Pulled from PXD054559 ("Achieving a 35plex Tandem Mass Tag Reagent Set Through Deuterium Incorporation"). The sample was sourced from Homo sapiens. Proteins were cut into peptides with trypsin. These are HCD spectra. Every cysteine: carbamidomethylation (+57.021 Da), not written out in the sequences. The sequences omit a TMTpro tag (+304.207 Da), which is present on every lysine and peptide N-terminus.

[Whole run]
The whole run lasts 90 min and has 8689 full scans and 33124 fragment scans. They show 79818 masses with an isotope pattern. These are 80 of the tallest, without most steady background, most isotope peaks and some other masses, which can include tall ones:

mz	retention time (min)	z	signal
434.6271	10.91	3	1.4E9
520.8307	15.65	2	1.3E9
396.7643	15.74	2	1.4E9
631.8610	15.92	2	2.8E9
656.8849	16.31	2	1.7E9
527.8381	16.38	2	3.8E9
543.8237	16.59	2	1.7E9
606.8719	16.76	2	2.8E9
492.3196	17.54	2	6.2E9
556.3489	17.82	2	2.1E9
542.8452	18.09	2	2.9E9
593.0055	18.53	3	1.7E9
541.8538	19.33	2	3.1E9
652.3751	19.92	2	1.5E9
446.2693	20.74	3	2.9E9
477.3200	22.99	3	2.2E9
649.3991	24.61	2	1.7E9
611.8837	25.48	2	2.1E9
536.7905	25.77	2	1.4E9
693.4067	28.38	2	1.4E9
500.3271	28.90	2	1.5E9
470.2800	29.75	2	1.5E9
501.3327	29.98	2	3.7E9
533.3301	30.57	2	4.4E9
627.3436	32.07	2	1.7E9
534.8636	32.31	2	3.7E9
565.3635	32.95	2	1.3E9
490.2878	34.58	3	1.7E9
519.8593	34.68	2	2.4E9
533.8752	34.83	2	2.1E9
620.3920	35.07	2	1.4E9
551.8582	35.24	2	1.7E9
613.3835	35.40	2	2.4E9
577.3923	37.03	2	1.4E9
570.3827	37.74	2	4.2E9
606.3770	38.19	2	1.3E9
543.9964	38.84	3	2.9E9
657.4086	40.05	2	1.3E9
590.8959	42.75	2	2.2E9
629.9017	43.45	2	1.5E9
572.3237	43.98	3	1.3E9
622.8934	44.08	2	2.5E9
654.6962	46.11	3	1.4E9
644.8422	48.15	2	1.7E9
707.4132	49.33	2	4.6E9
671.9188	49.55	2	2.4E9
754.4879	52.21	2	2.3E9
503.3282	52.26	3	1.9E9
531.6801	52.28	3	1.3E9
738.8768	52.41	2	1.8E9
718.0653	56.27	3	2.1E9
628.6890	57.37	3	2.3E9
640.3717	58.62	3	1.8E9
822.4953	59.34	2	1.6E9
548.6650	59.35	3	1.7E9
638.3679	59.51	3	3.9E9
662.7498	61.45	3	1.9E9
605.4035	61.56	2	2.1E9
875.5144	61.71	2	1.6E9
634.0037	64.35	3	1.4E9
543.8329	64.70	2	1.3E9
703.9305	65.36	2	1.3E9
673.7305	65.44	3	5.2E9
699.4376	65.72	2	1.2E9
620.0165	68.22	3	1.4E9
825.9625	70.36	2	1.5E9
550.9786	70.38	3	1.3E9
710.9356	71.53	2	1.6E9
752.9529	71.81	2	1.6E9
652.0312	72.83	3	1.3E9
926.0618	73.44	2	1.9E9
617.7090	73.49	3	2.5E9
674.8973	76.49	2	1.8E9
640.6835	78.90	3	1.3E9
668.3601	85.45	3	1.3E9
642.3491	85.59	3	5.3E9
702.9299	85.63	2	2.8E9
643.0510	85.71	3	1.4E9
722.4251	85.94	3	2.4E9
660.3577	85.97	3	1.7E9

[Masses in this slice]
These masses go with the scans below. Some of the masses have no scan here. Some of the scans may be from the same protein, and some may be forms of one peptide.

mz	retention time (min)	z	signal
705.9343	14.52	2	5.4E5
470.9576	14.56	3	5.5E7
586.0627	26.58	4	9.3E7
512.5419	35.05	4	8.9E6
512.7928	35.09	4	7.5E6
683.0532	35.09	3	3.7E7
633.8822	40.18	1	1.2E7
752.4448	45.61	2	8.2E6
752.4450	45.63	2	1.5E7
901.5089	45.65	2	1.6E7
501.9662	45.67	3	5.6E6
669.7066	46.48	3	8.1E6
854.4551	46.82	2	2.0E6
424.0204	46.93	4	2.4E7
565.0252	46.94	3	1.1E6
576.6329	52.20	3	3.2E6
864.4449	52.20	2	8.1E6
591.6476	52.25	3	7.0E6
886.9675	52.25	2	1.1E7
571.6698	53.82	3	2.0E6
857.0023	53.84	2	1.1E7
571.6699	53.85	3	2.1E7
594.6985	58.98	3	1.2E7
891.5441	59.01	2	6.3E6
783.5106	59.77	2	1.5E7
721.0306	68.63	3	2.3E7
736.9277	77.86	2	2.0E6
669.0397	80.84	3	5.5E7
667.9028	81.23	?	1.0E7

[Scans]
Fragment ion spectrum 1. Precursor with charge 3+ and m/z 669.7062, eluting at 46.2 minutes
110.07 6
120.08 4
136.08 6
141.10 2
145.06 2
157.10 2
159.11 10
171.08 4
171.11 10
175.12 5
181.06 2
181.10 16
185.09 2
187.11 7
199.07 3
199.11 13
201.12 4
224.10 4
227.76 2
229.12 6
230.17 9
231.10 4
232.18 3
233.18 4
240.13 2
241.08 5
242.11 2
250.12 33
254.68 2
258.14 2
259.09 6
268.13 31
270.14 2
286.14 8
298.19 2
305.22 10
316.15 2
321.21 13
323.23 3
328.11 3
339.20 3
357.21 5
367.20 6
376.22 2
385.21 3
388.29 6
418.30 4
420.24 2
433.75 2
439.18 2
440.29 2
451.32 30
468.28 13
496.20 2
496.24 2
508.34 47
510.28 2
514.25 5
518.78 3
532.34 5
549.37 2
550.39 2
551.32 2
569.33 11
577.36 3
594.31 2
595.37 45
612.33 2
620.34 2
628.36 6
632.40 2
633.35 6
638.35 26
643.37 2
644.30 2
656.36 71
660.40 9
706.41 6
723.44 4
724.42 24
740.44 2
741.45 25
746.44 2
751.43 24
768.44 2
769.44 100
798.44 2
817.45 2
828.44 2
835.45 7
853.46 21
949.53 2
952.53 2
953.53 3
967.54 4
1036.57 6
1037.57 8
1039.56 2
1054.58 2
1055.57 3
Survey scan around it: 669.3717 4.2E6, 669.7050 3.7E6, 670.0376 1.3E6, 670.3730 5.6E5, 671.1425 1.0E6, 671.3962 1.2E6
Peak identities: 451.32 is y1, 508.34 is y2, 254.68 is y2^2+, 595.37 is y3, 298.19 is y3^2+, 724.42 is y4, 853.46 is y5, 952.53 is y6, 1039.56 is y7, 468.28 is b1, 569.33 is b2, 656.36 is b3, 769.44 is b4, 967.54 is b6, 1054.58 is b7, 577.36 is y3-18, 706.41 is y4-18, 835.45 is y5-18, 551.32 is b2-18, 638.35 is b3-18, 751.43 is b4-18, 949.53 is b6-18, 1036.57 is b7-18, 440.29 is a1, 628.36 is a3, 741.45 is a4, 145.06 is internal SG, 159.11 is internal SV-28, 171.11 is internal PT-28, 181.10 is internal PT-18, 187.11 is internal SV, 199.11 is internal PT, 201.12 is internal SI, 229.12 is internal VE, 231.10 is internal EE-28, 241.08 is internal EE-18, 259.09 is internal EE, 268.13 is internal PTS-18, 286.14 is internal PTS, 316.15 is internal SVE, 385.21 is internal PTSV, 514.25 is internal PTSVE, 136.08 is imm. Y, 305.22 is tag ion, 953.53 is y6 isotope, 1037.57 is b7-18 isotope, 1055.57 is b7 isotope
Plausible peptides: {"YTSIPTSVEESGK with an M+1 precursor": "99%"}

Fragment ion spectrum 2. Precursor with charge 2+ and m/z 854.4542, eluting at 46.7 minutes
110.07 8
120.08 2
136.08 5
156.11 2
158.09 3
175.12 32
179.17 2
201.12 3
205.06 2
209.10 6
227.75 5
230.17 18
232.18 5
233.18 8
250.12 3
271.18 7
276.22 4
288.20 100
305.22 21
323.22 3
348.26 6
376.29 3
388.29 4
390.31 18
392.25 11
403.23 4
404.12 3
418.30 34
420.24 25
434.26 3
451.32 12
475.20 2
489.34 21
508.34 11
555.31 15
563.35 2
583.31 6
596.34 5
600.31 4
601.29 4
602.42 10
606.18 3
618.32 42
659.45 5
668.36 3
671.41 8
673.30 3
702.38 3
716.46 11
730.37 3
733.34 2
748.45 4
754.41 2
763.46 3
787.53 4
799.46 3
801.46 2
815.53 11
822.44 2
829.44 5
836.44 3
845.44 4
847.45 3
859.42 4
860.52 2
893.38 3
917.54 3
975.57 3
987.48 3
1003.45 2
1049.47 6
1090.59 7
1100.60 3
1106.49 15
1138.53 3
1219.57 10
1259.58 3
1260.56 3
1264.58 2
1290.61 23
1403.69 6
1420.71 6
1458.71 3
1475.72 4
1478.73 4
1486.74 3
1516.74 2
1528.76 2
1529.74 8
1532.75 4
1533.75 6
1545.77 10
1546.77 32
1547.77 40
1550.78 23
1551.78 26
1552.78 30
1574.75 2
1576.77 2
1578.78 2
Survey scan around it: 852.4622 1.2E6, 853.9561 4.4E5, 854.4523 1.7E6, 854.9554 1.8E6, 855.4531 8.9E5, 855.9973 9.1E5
Peak identities: 175.12 is y1, 288.20 is y2, 403.23 is y3, 618.32 is y5, 733.34 is y6, 893.38 is y7, 1049.47 is y9, 1106.49 is y10, 1219.57 is y11, 1290.61 is y12, 418.30 is b1, 489.34 is b2, 602.42 is b3, 659.45 is b4, 716.46 is b5, 815.53 is b6, 975.57 is b7, 1090.59 is b8, 1420.71 is b11, 158.09 is y1-17, 271.18 is y2-17, 600.31 is y5-18, 601.29 is y5-17, 1403.69 is b11-17, 390.31 is a1, 787.53 is a6, 404.12 is internal CDQ, 305.22 is tag ion
Plausible peptides: {"IALGGVCDQSDIR": "99%"}

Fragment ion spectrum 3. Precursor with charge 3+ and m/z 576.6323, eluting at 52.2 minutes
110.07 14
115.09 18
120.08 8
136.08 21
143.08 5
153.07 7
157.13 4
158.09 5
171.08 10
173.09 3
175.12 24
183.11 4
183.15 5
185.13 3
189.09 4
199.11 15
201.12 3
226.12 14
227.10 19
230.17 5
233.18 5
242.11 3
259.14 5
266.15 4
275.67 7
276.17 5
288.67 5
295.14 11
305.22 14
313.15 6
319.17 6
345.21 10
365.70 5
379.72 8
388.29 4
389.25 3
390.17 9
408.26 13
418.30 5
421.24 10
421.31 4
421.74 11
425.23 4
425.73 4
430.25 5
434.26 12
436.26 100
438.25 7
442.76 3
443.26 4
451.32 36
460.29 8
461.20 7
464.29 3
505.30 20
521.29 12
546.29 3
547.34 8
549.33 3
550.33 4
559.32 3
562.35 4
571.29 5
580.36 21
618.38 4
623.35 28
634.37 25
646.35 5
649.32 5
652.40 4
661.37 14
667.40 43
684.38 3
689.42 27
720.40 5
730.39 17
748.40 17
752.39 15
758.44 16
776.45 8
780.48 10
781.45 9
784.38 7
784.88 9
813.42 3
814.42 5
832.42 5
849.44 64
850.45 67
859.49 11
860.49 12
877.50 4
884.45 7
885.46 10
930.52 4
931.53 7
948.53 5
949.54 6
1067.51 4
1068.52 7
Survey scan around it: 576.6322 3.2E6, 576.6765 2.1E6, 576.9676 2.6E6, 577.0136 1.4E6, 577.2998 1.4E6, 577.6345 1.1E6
Peak identities: 175.12 is y1, 276.17 is y2, 389.25 is y3, 460.29 is y4, 623.35 is y5, 752.39 is y6, 849.44 is y7, 425.23 is y7^2+, 1067.51 is y9, 436.26 is b1, 661.37 is b3, 748.40 is b4, 158.09 is y1-17, 259.14 is y2-17, 443.26 is y4-17, 832.42 is y7-17, 730.39 is b4-18, 408.26 is a1, 720.40 is a4, 295.14 is internal PQS-18, 313.15 is internal PQS, 390.17 is internal PEY, 461.20 is internal PEYA, 136.08 is imm. Y, 305.22 is tag ion, 425.73 is y7^2+ isotope, 850.45 is y7 isotope
Plausible peptides: {"MPQSMPEYALTR": "99%"}
Likely co-fragmented peptide: EAALSTALSEK, 3+, precursor 576.67. Ions: 451.32 is y1, 505.30 is b2, 580.36 is y2, 667.40 is y3, 689.42 is b4, 776.45 is b5, 877.50 is b6, 948.53 is b7

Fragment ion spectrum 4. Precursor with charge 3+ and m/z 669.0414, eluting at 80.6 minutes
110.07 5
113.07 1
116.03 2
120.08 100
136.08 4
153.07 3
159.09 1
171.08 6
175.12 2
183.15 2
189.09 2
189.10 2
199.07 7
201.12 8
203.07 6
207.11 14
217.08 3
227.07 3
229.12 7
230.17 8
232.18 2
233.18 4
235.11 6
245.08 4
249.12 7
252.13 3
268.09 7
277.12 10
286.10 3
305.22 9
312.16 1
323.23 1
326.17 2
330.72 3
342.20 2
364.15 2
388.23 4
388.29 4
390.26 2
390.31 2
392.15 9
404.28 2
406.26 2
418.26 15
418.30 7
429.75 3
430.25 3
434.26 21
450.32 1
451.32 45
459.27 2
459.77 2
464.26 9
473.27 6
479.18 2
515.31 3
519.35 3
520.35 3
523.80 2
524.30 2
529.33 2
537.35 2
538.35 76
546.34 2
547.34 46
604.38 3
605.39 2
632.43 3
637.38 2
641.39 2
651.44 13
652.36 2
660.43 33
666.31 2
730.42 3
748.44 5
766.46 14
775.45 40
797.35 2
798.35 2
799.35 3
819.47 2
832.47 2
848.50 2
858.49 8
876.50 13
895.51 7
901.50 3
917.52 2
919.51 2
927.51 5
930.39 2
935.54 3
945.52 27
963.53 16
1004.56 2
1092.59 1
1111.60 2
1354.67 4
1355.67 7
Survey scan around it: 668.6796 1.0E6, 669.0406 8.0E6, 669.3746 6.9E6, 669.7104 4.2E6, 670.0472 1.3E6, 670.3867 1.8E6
Peak identities: 451.32 is y1, 538.35 is y2, 651.44 is y3, 766.46 is y4, 895.51 is y5, 434.26 is b1, 547.34 is b2, 660.43 is b3, 775.45 is b4, 876.50 is b5, 963.53 is b6, 1354.67 is b9, 520.35 is y2-18, 1111.60 is y7-18, 529.33 is b2-18, 858.49 is b5-18, 945.52 is b6-18, 1092.59 is b7-18, 406.26 is a1, 519.35 is a2, 632.43 is a3, 848.50 is a5, 935.54 is a6, 171.08 is internal TS-18, 189.09 is internal TS, 199.07 is internal DT-18, 201.12 is internal LS, 207.11 is internal SF-28, 217.08 is internal DT, 227.07 is internal ED-18, 229.12 is internal LD, 235.11 is internal SF, 245.08 is internal ED, 249.12 is internal FE-28, 277.12 is internal FE, 342.20 is internal LLD, 364.15 is internal SFE, 392.15 is internal FED, 479.18 is internal SFED, 120.08 is imm. F, 305.22 is tag ion
Plausible peptides: {"ELLDTSFEDLSK": "99%"}

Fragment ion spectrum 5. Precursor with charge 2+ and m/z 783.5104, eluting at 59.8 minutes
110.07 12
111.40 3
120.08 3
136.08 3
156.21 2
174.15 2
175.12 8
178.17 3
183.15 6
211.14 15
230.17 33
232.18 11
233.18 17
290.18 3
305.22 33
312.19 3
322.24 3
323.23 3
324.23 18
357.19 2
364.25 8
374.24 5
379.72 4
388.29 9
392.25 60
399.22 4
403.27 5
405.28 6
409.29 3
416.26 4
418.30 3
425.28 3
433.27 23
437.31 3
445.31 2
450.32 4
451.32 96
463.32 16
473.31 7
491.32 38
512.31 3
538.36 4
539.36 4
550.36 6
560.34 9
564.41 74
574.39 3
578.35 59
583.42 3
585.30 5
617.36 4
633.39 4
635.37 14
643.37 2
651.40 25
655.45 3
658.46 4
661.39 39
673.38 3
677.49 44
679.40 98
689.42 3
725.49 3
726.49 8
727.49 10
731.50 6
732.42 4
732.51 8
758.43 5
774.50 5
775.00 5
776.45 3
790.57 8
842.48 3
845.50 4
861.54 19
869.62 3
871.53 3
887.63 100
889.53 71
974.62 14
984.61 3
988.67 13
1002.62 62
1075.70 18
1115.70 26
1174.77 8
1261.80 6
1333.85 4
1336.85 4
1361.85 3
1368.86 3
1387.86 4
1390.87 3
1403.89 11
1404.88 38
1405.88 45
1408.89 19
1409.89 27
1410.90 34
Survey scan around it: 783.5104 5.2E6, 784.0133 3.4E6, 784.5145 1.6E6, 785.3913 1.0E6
Peak identities: 451.32 is y1, 564.41 is y2, 677.49 is y3, 790.57 is y4, 1075.70 is y6, 538.36 is y6^2+, 1174.77 is y7, 392.25 is b1, 491.32 is b2, 776.45 is b4, 889.53 is b5, 1002.62 is b6, 1115.70 is b7, 473.31 is b2-18, 758.43 is b4-18, 379.72 is b4-18^2+, 871.53 is b5-18, 984.61 is b6-18, 364.25 is a1, 463.32 is a2, 861.54 is a5, 974.62 is a6, 774.50 is precursor-18^2+, 775.00 is precursor-17^2+
Plausible peptides: {"SVRELILK": "45%"}

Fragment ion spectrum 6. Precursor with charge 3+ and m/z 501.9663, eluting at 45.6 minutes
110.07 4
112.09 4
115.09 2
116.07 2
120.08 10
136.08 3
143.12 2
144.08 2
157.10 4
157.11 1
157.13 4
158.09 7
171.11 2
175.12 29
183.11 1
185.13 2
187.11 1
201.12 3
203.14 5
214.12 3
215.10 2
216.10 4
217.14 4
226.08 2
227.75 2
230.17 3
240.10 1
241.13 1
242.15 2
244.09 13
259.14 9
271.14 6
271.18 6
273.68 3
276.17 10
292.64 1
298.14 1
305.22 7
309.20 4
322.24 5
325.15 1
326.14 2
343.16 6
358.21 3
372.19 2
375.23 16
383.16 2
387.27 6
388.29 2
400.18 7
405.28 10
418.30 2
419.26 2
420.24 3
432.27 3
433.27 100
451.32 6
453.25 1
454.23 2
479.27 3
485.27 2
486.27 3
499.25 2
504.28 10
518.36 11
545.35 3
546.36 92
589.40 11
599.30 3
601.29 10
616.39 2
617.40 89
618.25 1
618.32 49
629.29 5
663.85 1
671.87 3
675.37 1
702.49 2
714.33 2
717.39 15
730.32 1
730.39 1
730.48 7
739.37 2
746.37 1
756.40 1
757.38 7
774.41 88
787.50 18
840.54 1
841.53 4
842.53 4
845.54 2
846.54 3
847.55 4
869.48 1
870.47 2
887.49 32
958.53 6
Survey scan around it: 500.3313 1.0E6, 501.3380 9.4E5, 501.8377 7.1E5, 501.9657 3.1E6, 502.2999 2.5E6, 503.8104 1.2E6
Peak identities: 175.12 is y1, 276.17 is y2, 375.23 is y3, 504.28 is y4, 618.32 is y5, 717.39 is y6, 774.41 is y7, 887.49 is y8, 958.53 is y9, 433.27 is b1, 546.36 is b2, 617.40 is b3, 730.48 is b4, 787.50 is b5, 157.11 is y1-18, 158.09 is y1-17, 259.14 is y2-17, 358.21 is y3-17, 486.27 is y4-18, 601.29 is y5-17, 756.40 is y7-18, 757.38 is y7-17, 869.48 is y8-18, 870.47 is y8-17, 405.28 is a1, 518.36 is a2, 589.40 is a3, 702.49 is a4, 143.12 is internal IG-28, 157.10 is internal GV, 157.13 is internal LA-28, 171.11 is internal IG, 183.11 is internal VT-18, 185.13 is internal LA, 201.12 is internal VT, 214.12 is internal VN, 216.10 is internal NE-28, 226.08 is internal NE-18, 242.15 is internal AIG, 244.09 is internal NE, 271.14 is internal GVN, 325.15 is internal VNE-18, 343.16 is internal VNE, 400.18 is internal GVNE, 112.09 is imm. R-17, 305.22 is tag ion
Plausible peptides: {"QLAIGVNEVTR": "99%"}

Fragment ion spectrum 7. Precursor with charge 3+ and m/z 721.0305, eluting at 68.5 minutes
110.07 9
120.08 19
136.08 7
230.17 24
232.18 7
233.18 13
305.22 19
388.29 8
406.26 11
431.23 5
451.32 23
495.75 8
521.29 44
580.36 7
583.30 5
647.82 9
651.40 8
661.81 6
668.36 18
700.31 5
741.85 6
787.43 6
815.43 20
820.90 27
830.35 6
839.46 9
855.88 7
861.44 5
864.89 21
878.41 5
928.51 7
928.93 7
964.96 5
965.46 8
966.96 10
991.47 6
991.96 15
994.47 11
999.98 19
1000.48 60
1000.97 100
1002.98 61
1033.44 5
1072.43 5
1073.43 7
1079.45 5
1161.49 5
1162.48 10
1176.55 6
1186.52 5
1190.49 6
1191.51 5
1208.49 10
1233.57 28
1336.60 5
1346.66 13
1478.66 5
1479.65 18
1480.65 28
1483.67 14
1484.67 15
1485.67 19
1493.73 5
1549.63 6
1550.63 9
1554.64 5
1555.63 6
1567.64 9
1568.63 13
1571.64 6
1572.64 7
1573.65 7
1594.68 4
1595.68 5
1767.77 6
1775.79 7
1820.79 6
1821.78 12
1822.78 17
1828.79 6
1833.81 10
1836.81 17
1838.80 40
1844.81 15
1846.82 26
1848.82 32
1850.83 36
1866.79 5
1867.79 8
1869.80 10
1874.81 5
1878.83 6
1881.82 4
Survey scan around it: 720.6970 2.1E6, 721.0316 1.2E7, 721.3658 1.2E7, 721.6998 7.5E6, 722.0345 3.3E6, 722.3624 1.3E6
Peak identities: 451.32 is y1, 580.36 is y2, 651.40 is y3, 839.46 is y5, 495.75 is y6^2+, 1176.55 is y8, 1233.57 is y9, 1346.66 is y10, 1493.73 is y11, 820.90 is y12^2+, 878.41 is y13^2+, 406.26 is b1, 521.29 is b2, 668.36 is b3, 815.43 is b4, 928.51 is b5, 787.43 is a4, 120.08 is imm. F, 305.22 is tag ion
Plausible peptides: {"TDFFIGGEEGMAEK and a sodium ion in place of a proton (+21.982 Da), position not fixed by the fragments": "90%"}

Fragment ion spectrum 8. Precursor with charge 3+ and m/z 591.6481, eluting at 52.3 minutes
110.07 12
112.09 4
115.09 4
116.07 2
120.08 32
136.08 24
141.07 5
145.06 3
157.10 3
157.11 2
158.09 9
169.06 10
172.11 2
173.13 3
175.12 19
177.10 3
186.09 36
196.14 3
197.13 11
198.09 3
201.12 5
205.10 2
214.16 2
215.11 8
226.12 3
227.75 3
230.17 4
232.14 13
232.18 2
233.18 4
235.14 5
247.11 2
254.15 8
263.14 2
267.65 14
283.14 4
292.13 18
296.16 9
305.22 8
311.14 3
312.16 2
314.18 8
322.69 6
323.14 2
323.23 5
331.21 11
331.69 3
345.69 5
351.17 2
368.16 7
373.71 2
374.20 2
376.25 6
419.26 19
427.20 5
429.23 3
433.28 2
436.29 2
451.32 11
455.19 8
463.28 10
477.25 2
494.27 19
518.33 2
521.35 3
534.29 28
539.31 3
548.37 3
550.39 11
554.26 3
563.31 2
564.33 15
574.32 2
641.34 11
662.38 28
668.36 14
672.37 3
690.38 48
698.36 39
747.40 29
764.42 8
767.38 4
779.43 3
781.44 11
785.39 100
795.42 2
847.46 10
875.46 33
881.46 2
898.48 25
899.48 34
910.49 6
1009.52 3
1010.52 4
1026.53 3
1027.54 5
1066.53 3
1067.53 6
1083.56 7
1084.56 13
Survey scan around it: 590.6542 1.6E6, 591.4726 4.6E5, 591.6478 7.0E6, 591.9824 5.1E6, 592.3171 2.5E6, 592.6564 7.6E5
Peak identities: 175.12 is y1, 232.14 is y2, 331.21 is y3, 494.27 is y4, 641.34 is y5, 698.36 is y6, 785.39 is y7, 898.48 is y8, 1026.53 is y9, 1083.56 is y10, 419.26 is b1, 534.29 is b2, 690.38 is b4, 747.40 is b5, 875.46 is b6, 157.11 is y1-18, 158.09 is y1-17, 215.11 is y2-17, 314.18 is y3-17, 477.25 is y4-17, 767.38 is y7-18, 881.46 is y8-17, 1009.52 is y9-17, 1066.53 is y10-17, 672.37 is b4-18, 563.31 is a3, 662.38 is a4, 847.46 is a6, 145.06 is internal SG, 157.10 is internal GV, 173.13 is internal IS-28, 177.10 is internal GF-28, 186.09 is internal GQ, 201.12 is internal IS, 205.10 is internal GF, 235.14 is internal YV-28, 263.14 is internal YV, 283.14 is internal FY-28, 292.13 is internal SGF, 311.14 is internal FY, 368.16 is internal GFY, 455.19 is internal SGFY, 112.09 is imm. R-17, 120.08 is imm. F, 136.08 is imm. Y, 305.22 is tag ion
Plausible peptides: {"NDGVGQISGFYVGR": "99%"}

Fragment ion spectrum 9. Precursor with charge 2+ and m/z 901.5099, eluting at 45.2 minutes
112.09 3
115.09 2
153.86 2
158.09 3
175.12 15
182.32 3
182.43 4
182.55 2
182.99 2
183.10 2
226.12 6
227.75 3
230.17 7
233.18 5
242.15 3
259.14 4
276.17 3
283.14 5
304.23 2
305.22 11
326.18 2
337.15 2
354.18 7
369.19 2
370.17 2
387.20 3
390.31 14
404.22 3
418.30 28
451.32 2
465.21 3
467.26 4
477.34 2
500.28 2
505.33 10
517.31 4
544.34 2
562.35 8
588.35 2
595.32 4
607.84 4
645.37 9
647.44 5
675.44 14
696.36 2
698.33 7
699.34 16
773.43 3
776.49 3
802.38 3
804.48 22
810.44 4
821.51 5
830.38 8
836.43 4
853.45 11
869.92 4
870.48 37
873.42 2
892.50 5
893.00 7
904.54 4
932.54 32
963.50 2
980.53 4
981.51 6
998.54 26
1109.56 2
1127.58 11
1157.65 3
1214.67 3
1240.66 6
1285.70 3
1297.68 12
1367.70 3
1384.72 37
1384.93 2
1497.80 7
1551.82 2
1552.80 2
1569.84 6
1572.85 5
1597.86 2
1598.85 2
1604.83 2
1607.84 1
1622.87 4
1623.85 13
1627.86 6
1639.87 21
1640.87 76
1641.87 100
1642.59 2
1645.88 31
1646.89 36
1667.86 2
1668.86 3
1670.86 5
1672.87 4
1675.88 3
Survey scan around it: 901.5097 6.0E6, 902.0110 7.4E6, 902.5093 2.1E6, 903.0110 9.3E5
Peak identities: 175.12 is y1, 276.17 is y2, 404.22 is y3, 517.31 is y4, 588.35 is y5, 645.37 is y6, 773.43 is y7, 870.48 is y8, 998.54 is y9, 1127.58 is y10, 1240.66 is y11, 1297.68 is y12, 1384.72 is y13, 418.30 is b1, 505.33 is b2, 562.35 is b3, 675.44 is b4, 804.48 is b5, 932.54 is b6, 1157.65 is b8, 1214.67 is b9, 1285.70 is b10, 158.09 is y1-17, 259.14 is y2-17, 387.20 is y3-17, 500.28 is y4-17, 853.45 is y8-17, 980.53 is y9-18, 981.51 is y9-17, 1109.56 is y10-18, 1367.70 is y13-17, 544.34 is b3-18, 390.31 is a1, 477.34 is a2, 647.44 is a4, 776.49 is a5, 904.54 is a6, 892.50 is precursor-18^2+, 893.00 is precursor-17^2+, 226.12 is internal QP, 242.15 is internal LQ, 283.14 is internal PQG, 354.18 is internal QPQ, 467.26 is internal PQGAL, 595.32 is internal PQGALQ, 112.09 is imm. R-17, 305.22 is tag ion
Plausible peptides: {"LSGLEQPQGALQTR": "99%"}

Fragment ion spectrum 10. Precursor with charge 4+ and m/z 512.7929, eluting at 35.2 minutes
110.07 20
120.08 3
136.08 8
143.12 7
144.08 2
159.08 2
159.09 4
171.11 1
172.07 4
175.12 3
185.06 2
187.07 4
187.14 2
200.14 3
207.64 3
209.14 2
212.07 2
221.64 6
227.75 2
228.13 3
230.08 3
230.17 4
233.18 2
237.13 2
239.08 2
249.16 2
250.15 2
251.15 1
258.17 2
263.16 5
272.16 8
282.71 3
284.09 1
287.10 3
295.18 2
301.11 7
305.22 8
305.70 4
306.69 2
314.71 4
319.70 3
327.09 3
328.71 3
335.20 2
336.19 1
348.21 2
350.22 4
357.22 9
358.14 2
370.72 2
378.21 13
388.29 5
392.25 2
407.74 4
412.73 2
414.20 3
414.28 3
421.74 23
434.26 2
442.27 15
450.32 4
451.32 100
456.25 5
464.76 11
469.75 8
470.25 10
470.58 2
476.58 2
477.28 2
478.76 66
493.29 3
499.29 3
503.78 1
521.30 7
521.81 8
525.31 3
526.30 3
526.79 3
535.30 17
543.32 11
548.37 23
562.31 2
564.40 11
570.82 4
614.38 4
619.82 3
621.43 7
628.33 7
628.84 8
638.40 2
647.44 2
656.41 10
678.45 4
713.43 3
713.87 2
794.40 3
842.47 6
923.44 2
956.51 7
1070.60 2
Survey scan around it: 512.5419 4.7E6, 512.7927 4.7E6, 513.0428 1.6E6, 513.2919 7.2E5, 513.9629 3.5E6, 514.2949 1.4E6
Peak identities: 451.32 is y1, 564.40 is y2, 282.71 is y2^2+, 621.43 is y3, 678.45 is y4, 442.27 is b1, 221.64 is b1^2+, 543.32 is b2, 272.16 is b2^2+, 656.41 is b3, 328.71 is b3^2+, 713.43 is b4, 357.22 is b4^2+, 842.47 is b5, 421.74 is b5^2+, 956.51 is b6, 478.76 is b6^2+, 535.30 is b7^2+, 570.82 is b8^2+, 628.33 is b9^2+, 713.87 is b11^2+, 525.31 is b2-18, 263.16 is b2-18^2+, 638.40 is b3-18, 319.70 is b3-18^2+, 348.21 is b4-18^2+, 412.73 is b5-18^2+, 469.75 is b6-18^2+, 526.30 is b7-18^2+, 526.79 is b7-17^2+, 562.31 is b8-17^2+, 619.82 is b9-17^2+, 414.28 is a1, 143.12 is internal LG-28, 144.08 is internal NG-28, 159.08 is internal GE-28, 171.11 is internal LG, 172.07 is internal NG, 187.07 is internal GE, 200.14 is internal NI-28, 228.13 is internal NI, 230.08 is internal DN, 287.10 is internal DNG, 301.11 is internal GEN, 358.14 is internal ADNG, 414.20 is internal LGEN, 110.07 is imm. H, 305.22 is tag ion, 470.25 is b6-18^2+ isotope, 628.84 is b9^2+ isotope
Plausible peptides: {"HTLGENIADNGGLK with an M+1 precursor": "99%"}

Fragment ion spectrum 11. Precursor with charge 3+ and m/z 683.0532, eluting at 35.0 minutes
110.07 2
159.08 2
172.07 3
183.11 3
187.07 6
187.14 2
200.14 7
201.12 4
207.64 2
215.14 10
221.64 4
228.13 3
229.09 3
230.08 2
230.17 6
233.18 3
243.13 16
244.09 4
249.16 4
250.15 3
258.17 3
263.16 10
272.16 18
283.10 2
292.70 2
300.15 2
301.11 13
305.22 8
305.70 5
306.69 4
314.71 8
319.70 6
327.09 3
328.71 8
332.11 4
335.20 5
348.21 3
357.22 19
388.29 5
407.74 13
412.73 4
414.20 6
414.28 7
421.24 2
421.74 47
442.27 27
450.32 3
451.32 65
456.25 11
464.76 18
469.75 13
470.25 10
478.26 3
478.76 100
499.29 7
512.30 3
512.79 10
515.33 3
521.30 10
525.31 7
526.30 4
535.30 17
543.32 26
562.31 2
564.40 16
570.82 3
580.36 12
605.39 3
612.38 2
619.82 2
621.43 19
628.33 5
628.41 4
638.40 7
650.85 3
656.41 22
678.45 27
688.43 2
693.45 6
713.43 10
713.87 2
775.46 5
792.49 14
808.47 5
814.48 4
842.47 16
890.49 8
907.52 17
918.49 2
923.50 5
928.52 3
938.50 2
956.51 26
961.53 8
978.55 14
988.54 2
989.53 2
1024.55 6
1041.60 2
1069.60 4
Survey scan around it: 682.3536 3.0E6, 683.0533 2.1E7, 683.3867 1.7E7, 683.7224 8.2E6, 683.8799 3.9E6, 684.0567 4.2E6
Peak identities: 451.32 is y1, 564.40 is y2, 621.43 is y3, 678.45 is y4, 792.49 is y5, 907.52 is y6, 978.55 is y7, 442.27 is b1, 221.64 is b1^2+, 543.32 is b2, 272.16 is b2^2+, 656.41 is b3, 328.71 is b3^2+, 713.43 is b4, 357.22 is b4^2+, 842.47 is b5, 421.74 is b5^2+, 956.51 is b6, 478.76 is b6^2+, 1069.60 is b7, 535.30 is b7^2+, 570.82 is b8^2+, 628.33 is b9^2+, 713.87 is b11^2+, 775.46 is y5-17, 890.49 is y6-17, 961.53 is y7-17, 525.31 is b2-18, 263.16 is b2-18^2+, 638.40 is b3-18, 319.70 is b3-18^2+, 348.21 is b4-18^2+, 412.73 is b5-18^2+, 938.50 is b6-18, 469.75 is b6-18^2+, 470.25 is b6-17^2+, 526.30 is b7-18^2+, 562.31 is b8-17^2+, 619.82 is b9-17^2+, 414.28 is a1, 515.33 is a2, 628.41 is a3, 814.48 is a5, 928.52 is a6, 1041.60 is a7, 159.08 is internal GE-28, 172.07 is internal NG, 187.07 is internal GE, 187.14 is internal TL-28, 200.14 is internal NI-28, 215.14 is internal TL, 228.13 is internal NI, 229.09 is internal NGG, 230.08 is internal DN, 244.09 is internal EN, 283.10 is internal GEN-18, 300.15 is internal LGE, 301.11 is internal GEN, 414.20 is internal LGEN, 110.07 is imm. H, 305.22 is tag ion
Plausible peptides: {"HTLGENIADNGGLK": "99%"}

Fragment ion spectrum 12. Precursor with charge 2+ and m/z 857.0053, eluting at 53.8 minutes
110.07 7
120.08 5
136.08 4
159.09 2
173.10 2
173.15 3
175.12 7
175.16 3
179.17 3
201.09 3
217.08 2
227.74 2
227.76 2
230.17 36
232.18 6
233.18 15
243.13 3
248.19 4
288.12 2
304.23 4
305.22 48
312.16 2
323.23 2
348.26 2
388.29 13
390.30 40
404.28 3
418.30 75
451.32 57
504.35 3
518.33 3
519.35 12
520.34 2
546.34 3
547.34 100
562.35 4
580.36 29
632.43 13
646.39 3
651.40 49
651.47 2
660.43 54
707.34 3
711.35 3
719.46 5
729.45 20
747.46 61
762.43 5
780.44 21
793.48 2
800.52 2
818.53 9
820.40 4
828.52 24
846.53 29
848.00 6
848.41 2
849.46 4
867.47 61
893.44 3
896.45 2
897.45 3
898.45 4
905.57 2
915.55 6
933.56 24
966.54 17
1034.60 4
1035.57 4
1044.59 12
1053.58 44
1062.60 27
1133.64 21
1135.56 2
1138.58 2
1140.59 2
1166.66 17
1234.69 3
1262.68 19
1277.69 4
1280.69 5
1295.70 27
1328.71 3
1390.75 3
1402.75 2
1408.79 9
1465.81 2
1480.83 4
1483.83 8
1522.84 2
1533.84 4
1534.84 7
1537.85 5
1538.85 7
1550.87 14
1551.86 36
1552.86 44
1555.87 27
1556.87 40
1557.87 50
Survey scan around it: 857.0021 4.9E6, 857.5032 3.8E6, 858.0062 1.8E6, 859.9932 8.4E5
Peak identities: 451.32 is y1, 580.36 is y2, 651.40 is y3, 780.44 is y4, 867.47 is y5, 966.54 is y6, 1053.58 is y7, 1166.66 is y8, 1295.70 is y9, 418.30 is b1, 547.34 is b2, 660.43 is b3, 747.46 is b4, 846.53 is b5, 933.56 is b6, 1062.60 is b7, 1133.64 is b8, 1262.68 is b9, 562.35 is y2-18, 762.43 is y4-18, 849.46 is y5-18, 1035.57 is y7-18, 1277.69 is y9-18, 729.45 is b4-18, 828.52 is b5-18, 915.55 is b6-18, 1044.59 is b7-18, 390.30 is a1, 519.35 is a2, 632.43 is a3, 719.46 is a4, 818.53 is a5, 905.57 is a6, 1034.60 is a7, 1234.69 is a9, 848.00 is precursor-18^2+, 201.09 is internal EA, 217.08 is internal SE, 243.13 is internal EI, 288.12 is internal SEA, 305.22 is tag ion
Plausible peptides: {"IEISVSEAEK": "99%"}

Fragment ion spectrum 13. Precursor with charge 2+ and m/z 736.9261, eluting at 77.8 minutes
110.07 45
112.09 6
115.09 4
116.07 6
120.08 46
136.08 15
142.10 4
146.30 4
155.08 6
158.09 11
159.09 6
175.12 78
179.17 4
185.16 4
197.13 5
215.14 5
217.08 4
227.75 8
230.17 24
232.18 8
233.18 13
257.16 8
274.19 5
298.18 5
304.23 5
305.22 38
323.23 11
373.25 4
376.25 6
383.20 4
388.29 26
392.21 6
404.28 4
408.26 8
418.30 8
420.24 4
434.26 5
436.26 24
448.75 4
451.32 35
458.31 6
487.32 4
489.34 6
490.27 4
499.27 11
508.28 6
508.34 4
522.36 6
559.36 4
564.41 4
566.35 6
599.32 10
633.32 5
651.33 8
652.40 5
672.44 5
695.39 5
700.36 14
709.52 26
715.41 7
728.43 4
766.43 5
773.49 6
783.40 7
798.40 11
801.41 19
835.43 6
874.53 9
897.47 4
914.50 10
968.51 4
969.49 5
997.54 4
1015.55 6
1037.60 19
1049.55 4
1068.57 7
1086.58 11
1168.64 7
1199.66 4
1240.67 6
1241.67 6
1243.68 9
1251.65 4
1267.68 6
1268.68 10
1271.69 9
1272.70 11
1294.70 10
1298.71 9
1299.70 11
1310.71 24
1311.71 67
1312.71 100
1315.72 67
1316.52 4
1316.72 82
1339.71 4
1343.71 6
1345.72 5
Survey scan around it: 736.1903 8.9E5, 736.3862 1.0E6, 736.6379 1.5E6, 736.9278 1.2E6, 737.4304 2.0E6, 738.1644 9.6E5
Peak identities: 175.12 is y1, 274.19 is y2, 458.31 is y4, 559.36 is y5, 672.44 is y6, 773.49 is y7, 874.53 is y8, 1037.60 is y9, 436.26 is b1, 599.32 is b2, 700.36 is b3, 801.41 is b4, 914.50 is b5, 1015.55 is b6, 1086.58 is b7, 1199.66 is b8, 158.09 is y1-17, 257.16 is y2-17, 783.40 is b4-18, 997.54 is b6-18, 1068.57 is b7-18, 408.26 is a1, 112.09 is imm. R-17, 136.08 is imm. Y, 305.22 is tag ion
Plausible peptides: {"MYTTLTALVR": "99%"}

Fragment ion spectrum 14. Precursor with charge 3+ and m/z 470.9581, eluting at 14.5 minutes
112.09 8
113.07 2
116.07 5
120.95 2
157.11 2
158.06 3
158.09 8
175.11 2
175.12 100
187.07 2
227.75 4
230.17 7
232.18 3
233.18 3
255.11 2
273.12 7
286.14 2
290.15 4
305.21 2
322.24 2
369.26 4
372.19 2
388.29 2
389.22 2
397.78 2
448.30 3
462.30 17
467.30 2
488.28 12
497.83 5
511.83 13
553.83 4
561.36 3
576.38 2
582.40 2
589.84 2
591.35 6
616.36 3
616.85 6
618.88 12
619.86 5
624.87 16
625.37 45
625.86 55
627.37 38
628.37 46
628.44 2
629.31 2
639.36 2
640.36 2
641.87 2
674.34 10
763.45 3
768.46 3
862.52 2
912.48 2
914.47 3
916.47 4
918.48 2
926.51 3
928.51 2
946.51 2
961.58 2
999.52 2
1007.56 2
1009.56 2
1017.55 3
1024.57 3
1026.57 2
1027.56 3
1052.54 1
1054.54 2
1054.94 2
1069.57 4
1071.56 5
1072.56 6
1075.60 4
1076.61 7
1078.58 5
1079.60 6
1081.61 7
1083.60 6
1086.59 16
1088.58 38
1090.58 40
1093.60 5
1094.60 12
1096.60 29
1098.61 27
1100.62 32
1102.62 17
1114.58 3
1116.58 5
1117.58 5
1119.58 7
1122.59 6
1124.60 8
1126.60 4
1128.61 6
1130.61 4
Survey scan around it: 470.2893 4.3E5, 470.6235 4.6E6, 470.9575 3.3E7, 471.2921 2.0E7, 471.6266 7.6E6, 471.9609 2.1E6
Peak identities: 175.12 is y1, 290.15 is y2, 389.22 is y3, 488.28 is y4, 674.34 is y6, 369.26 is b1^2+, 397.78 is b2^2+, 462.30 is b3^2+, 511.83 is b4^2+, 561.36 is b5^2+, 618.88 is b6^2+, 157.11 is y1-18, 158.09 is y1-17, 273.12 is y2-17, 372.19 is y3-17, 286.14 is internal GEV, 112.09 is imm. R-17, 305.21 is tag ion
Plausible peptides: {"KGEVVDR": "99%"}

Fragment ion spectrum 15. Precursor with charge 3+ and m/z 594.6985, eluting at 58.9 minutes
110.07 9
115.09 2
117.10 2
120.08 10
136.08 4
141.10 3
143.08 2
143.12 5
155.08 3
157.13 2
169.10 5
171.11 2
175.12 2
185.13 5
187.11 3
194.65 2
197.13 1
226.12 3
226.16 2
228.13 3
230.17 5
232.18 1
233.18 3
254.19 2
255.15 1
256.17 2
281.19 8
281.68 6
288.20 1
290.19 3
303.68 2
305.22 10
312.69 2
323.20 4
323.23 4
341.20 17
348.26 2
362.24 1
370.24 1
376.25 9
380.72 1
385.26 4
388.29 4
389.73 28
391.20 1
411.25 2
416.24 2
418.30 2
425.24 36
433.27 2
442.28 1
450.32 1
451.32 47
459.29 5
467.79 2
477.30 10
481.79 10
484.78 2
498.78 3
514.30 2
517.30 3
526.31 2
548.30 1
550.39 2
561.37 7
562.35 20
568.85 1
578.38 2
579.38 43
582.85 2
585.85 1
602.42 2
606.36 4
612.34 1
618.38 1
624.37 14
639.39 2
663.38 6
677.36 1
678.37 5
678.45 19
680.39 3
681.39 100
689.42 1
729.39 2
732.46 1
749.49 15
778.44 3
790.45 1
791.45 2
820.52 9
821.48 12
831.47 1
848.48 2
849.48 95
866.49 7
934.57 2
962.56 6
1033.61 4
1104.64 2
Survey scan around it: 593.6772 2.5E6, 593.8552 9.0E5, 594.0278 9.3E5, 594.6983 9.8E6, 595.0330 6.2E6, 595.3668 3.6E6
Peak identities: 451.32 is y1, 226.16 is y1^2+, 579.38 is y2, 290.19 is y2^2+, 678.45 is y3, 749.49 is y4, 820.52 is y5, 376.25 is b1, 477.30 is b2, 624.37 is b3, 681.39 is b4, 778.44 is b5, 849.48 is b6, 962.56 is b7, 1033.61 is b8, 1104.64 is b9, 561.37 is y2-18, 562.35 is y2-17, 281.68 is y2-17^2+, 732.46 is y4-17, 459.29 is b2-18, 606.36 is b3-18, 663.38 is b4-18, 831.47 is b6-18, 348.26 is a1, 821.48 is a6, 934.57 is a7, 115.09 is internal AA-28, 141.10 is internal PA-28, 143.08 is internal AA, 143.12 is internal AV-28, 155.08 is internal GP, 157.13 is internal AI-28, 169.10 is internal PA, 171.11 is internal AV, 185.13 is internal AI, 226.12 is internal GPA, 228.13 is internal VQ, 256.17 is internal AIA, 120.08 is imm. F, 305.22 is tag ion
Plausible peptides: {"ATFGPAIAAVQK": "99%"}

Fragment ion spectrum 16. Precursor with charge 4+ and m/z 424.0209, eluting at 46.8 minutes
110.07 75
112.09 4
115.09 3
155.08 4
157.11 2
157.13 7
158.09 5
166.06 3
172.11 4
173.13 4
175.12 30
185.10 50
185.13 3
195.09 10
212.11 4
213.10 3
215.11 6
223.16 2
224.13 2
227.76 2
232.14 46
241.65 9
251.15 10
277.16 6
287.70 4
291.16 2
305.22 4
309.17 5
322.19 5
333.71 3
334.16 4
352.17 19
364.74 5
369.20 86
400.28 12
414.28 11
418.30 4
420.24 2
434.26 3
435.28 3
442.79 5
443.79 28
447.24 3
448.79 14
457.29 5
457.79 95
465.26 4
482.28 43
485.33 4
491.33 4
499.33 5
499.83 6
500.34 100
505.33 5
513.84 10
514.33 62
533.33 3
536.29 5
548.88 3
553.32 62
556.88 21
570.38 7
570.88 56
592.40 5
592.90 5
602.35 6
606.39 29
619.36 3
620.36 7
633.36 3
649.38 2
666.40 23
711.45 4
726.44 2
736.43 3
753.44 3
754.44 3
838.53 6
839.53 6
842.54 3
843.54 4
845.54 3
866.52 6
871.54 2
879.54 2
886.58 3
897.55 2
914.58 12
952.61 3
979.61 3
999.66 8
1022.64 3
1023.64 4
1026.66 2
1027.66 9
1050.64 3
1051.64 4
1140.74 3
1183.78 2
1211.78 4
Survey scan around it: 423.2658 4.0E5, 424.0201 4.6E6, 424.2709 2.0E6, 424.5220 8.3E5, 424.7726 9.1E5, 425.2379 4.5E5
Peak identities: 175.12 is y1, 232.14 is y2, 369.20 is y3, 185.10 is y3^2+, 482.28 is y4, 241.65 is y4^2+, 553.32 is y5, 277.16 is y5^2+, 666.40 is y6, 333.71 is y6^2+, 866.52 is y8, 418.30 is b1, 287.70 is b2^2+, 364.74 is b4^2+, 414.28 is b5^2+, 914.58 is b6, 457.79 is b6^2+, 1027.66 is b7, 514.33 is b7^2+, 1140.74 is b8, 570.88 is b8^2+, 1211.78 is b9, 606.39 is b9^2+, 157.11 is y1-18, 158.09 is y1-17, 215.11 is y2-17, 352.17 is y3-17, 465.26 is y4-17, 536.29 is y5-17, 649.38 is y6-17, 711.45 is b4-17, 897.55 is b6-17, 448.79 is b6-18^2+, 505.33 is b7-18^2+, 886.58 is a6, 999.66 is a7, 1183.78 is a9, 155.08 is internal PG, 157.13 is internal LA-28, 185.13 is internal LA, 195.09 is internal HG, 223.16 is internal LH-28, 251.15 is internal LH, 322.19 is internal ALH, 110.07 is imm. H, 112.09 is imm. R-17
Plausible peptides: {"LRPGVSILALHGR": "99%"}

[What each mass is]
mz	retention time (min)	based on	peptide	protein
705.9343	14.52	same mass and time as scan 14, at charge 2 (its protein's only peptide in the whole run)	KGEVVDR	CUL3 (rests on one peptide)
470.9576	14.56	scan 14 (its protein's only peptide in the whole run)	KGEVVDR	CUL3 (rests on one peptide)
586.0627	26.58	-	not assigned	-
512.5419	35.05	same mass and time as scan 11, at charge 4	HTLGENIADNGGLK	ECE1
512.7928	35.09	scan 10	HTLGENIADNGGLK with an M+1 precursor	ECE1
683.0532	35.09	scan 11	HTLGENIADNGGLK	ECE1
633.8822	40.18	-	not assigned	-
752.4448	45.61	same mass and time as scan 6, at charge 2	QLAIGVNEVTR	RPP38
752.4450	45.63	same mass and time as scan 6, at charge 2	QLAIGVNEVTR	RPP38
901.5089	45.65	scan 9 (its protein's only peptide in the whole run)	LSGLEQPQGALQTR	WDR74 (rests on one peptide)
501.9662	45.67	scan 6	QLAIGVNEVTR	RPP38
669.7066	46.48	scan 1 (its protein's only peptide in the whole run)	YTSIPTSVEESGK with an M+1 precursor	FANCI (rests on one peptide)
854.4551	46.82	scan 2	IALGGVCDQSDIR	LONP2
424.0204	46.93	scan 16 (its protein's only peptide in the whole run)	LRPGVSILALHGR	DDX10 (rests on one peptide)
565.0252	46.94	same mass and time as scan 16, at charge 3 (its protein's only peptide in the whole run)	LRPGVSILALHGR	DDX10 (rests on one peptide)
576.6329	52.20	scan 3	MPQSMPEYALTR	LONP2
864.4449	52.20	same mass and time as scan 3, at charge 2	MPQSMPEYALTR	LONP2
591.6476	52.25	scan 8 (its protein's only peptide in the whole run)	NDGVGQISGFYVGR	AIFM2 (rests on one peptide)
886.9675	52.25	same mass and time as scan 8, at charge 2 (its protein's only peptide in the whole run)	NDGVGQISGFYVGR	AIFM2 (rests on one peptide)
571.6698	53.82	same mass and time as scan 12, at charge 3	IEISVSEAEK	SNX4
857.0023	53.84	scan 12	IEISVSEAEK	SNX4
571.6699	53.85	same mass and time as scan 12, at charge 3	IEISVSEAEK	SNX4
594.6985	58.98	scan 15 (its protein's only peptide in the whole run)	ATFGPAIAAVQK	DDX11L8 (or a close relative) (rests on one peptide)
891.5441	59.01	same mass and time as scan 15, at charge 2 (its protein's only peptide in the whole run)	ATFGPAIAAVQK	DDX11L8 (or a close relative) (rests on one peptide)
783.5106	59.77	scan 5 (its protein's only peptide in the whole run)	SVRELILK (only a guess)	RPL7L1, if the peptide is right (rests on one peptide)
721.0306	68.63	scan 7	TDFFIGGEEGMAEK + a sodium ion in place of a proton (+21.982 Da) (site open)	NUDC
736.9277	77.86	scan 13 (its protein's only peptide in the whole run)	MYTTLTALVR	FANCI (rests on one peptide)
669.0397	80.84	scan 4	ELLDTSFEDLSK	RPP38
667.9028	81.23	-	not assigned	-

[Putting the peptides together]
- Scans 1 and 13: 2 peptides of Fanconi anemia group I protein (FANCI, Q9NVI1). These scans cover residues 885-897 and 1169-1178 of its 1328 residues.
- Scans 2 and 3: 2 peptides of Lon protease homolog 2, peroxisomal (LONP2, Q86WA8). These scans cover residues 300-311 and 399-411 of its 852 residues.
- Scans 4 and 6: 2 peptides of Ribonuclease P protein subunit p38 (RPP38, P78345). These scans cover residues 112-122 and 230-241 of its 283 residues.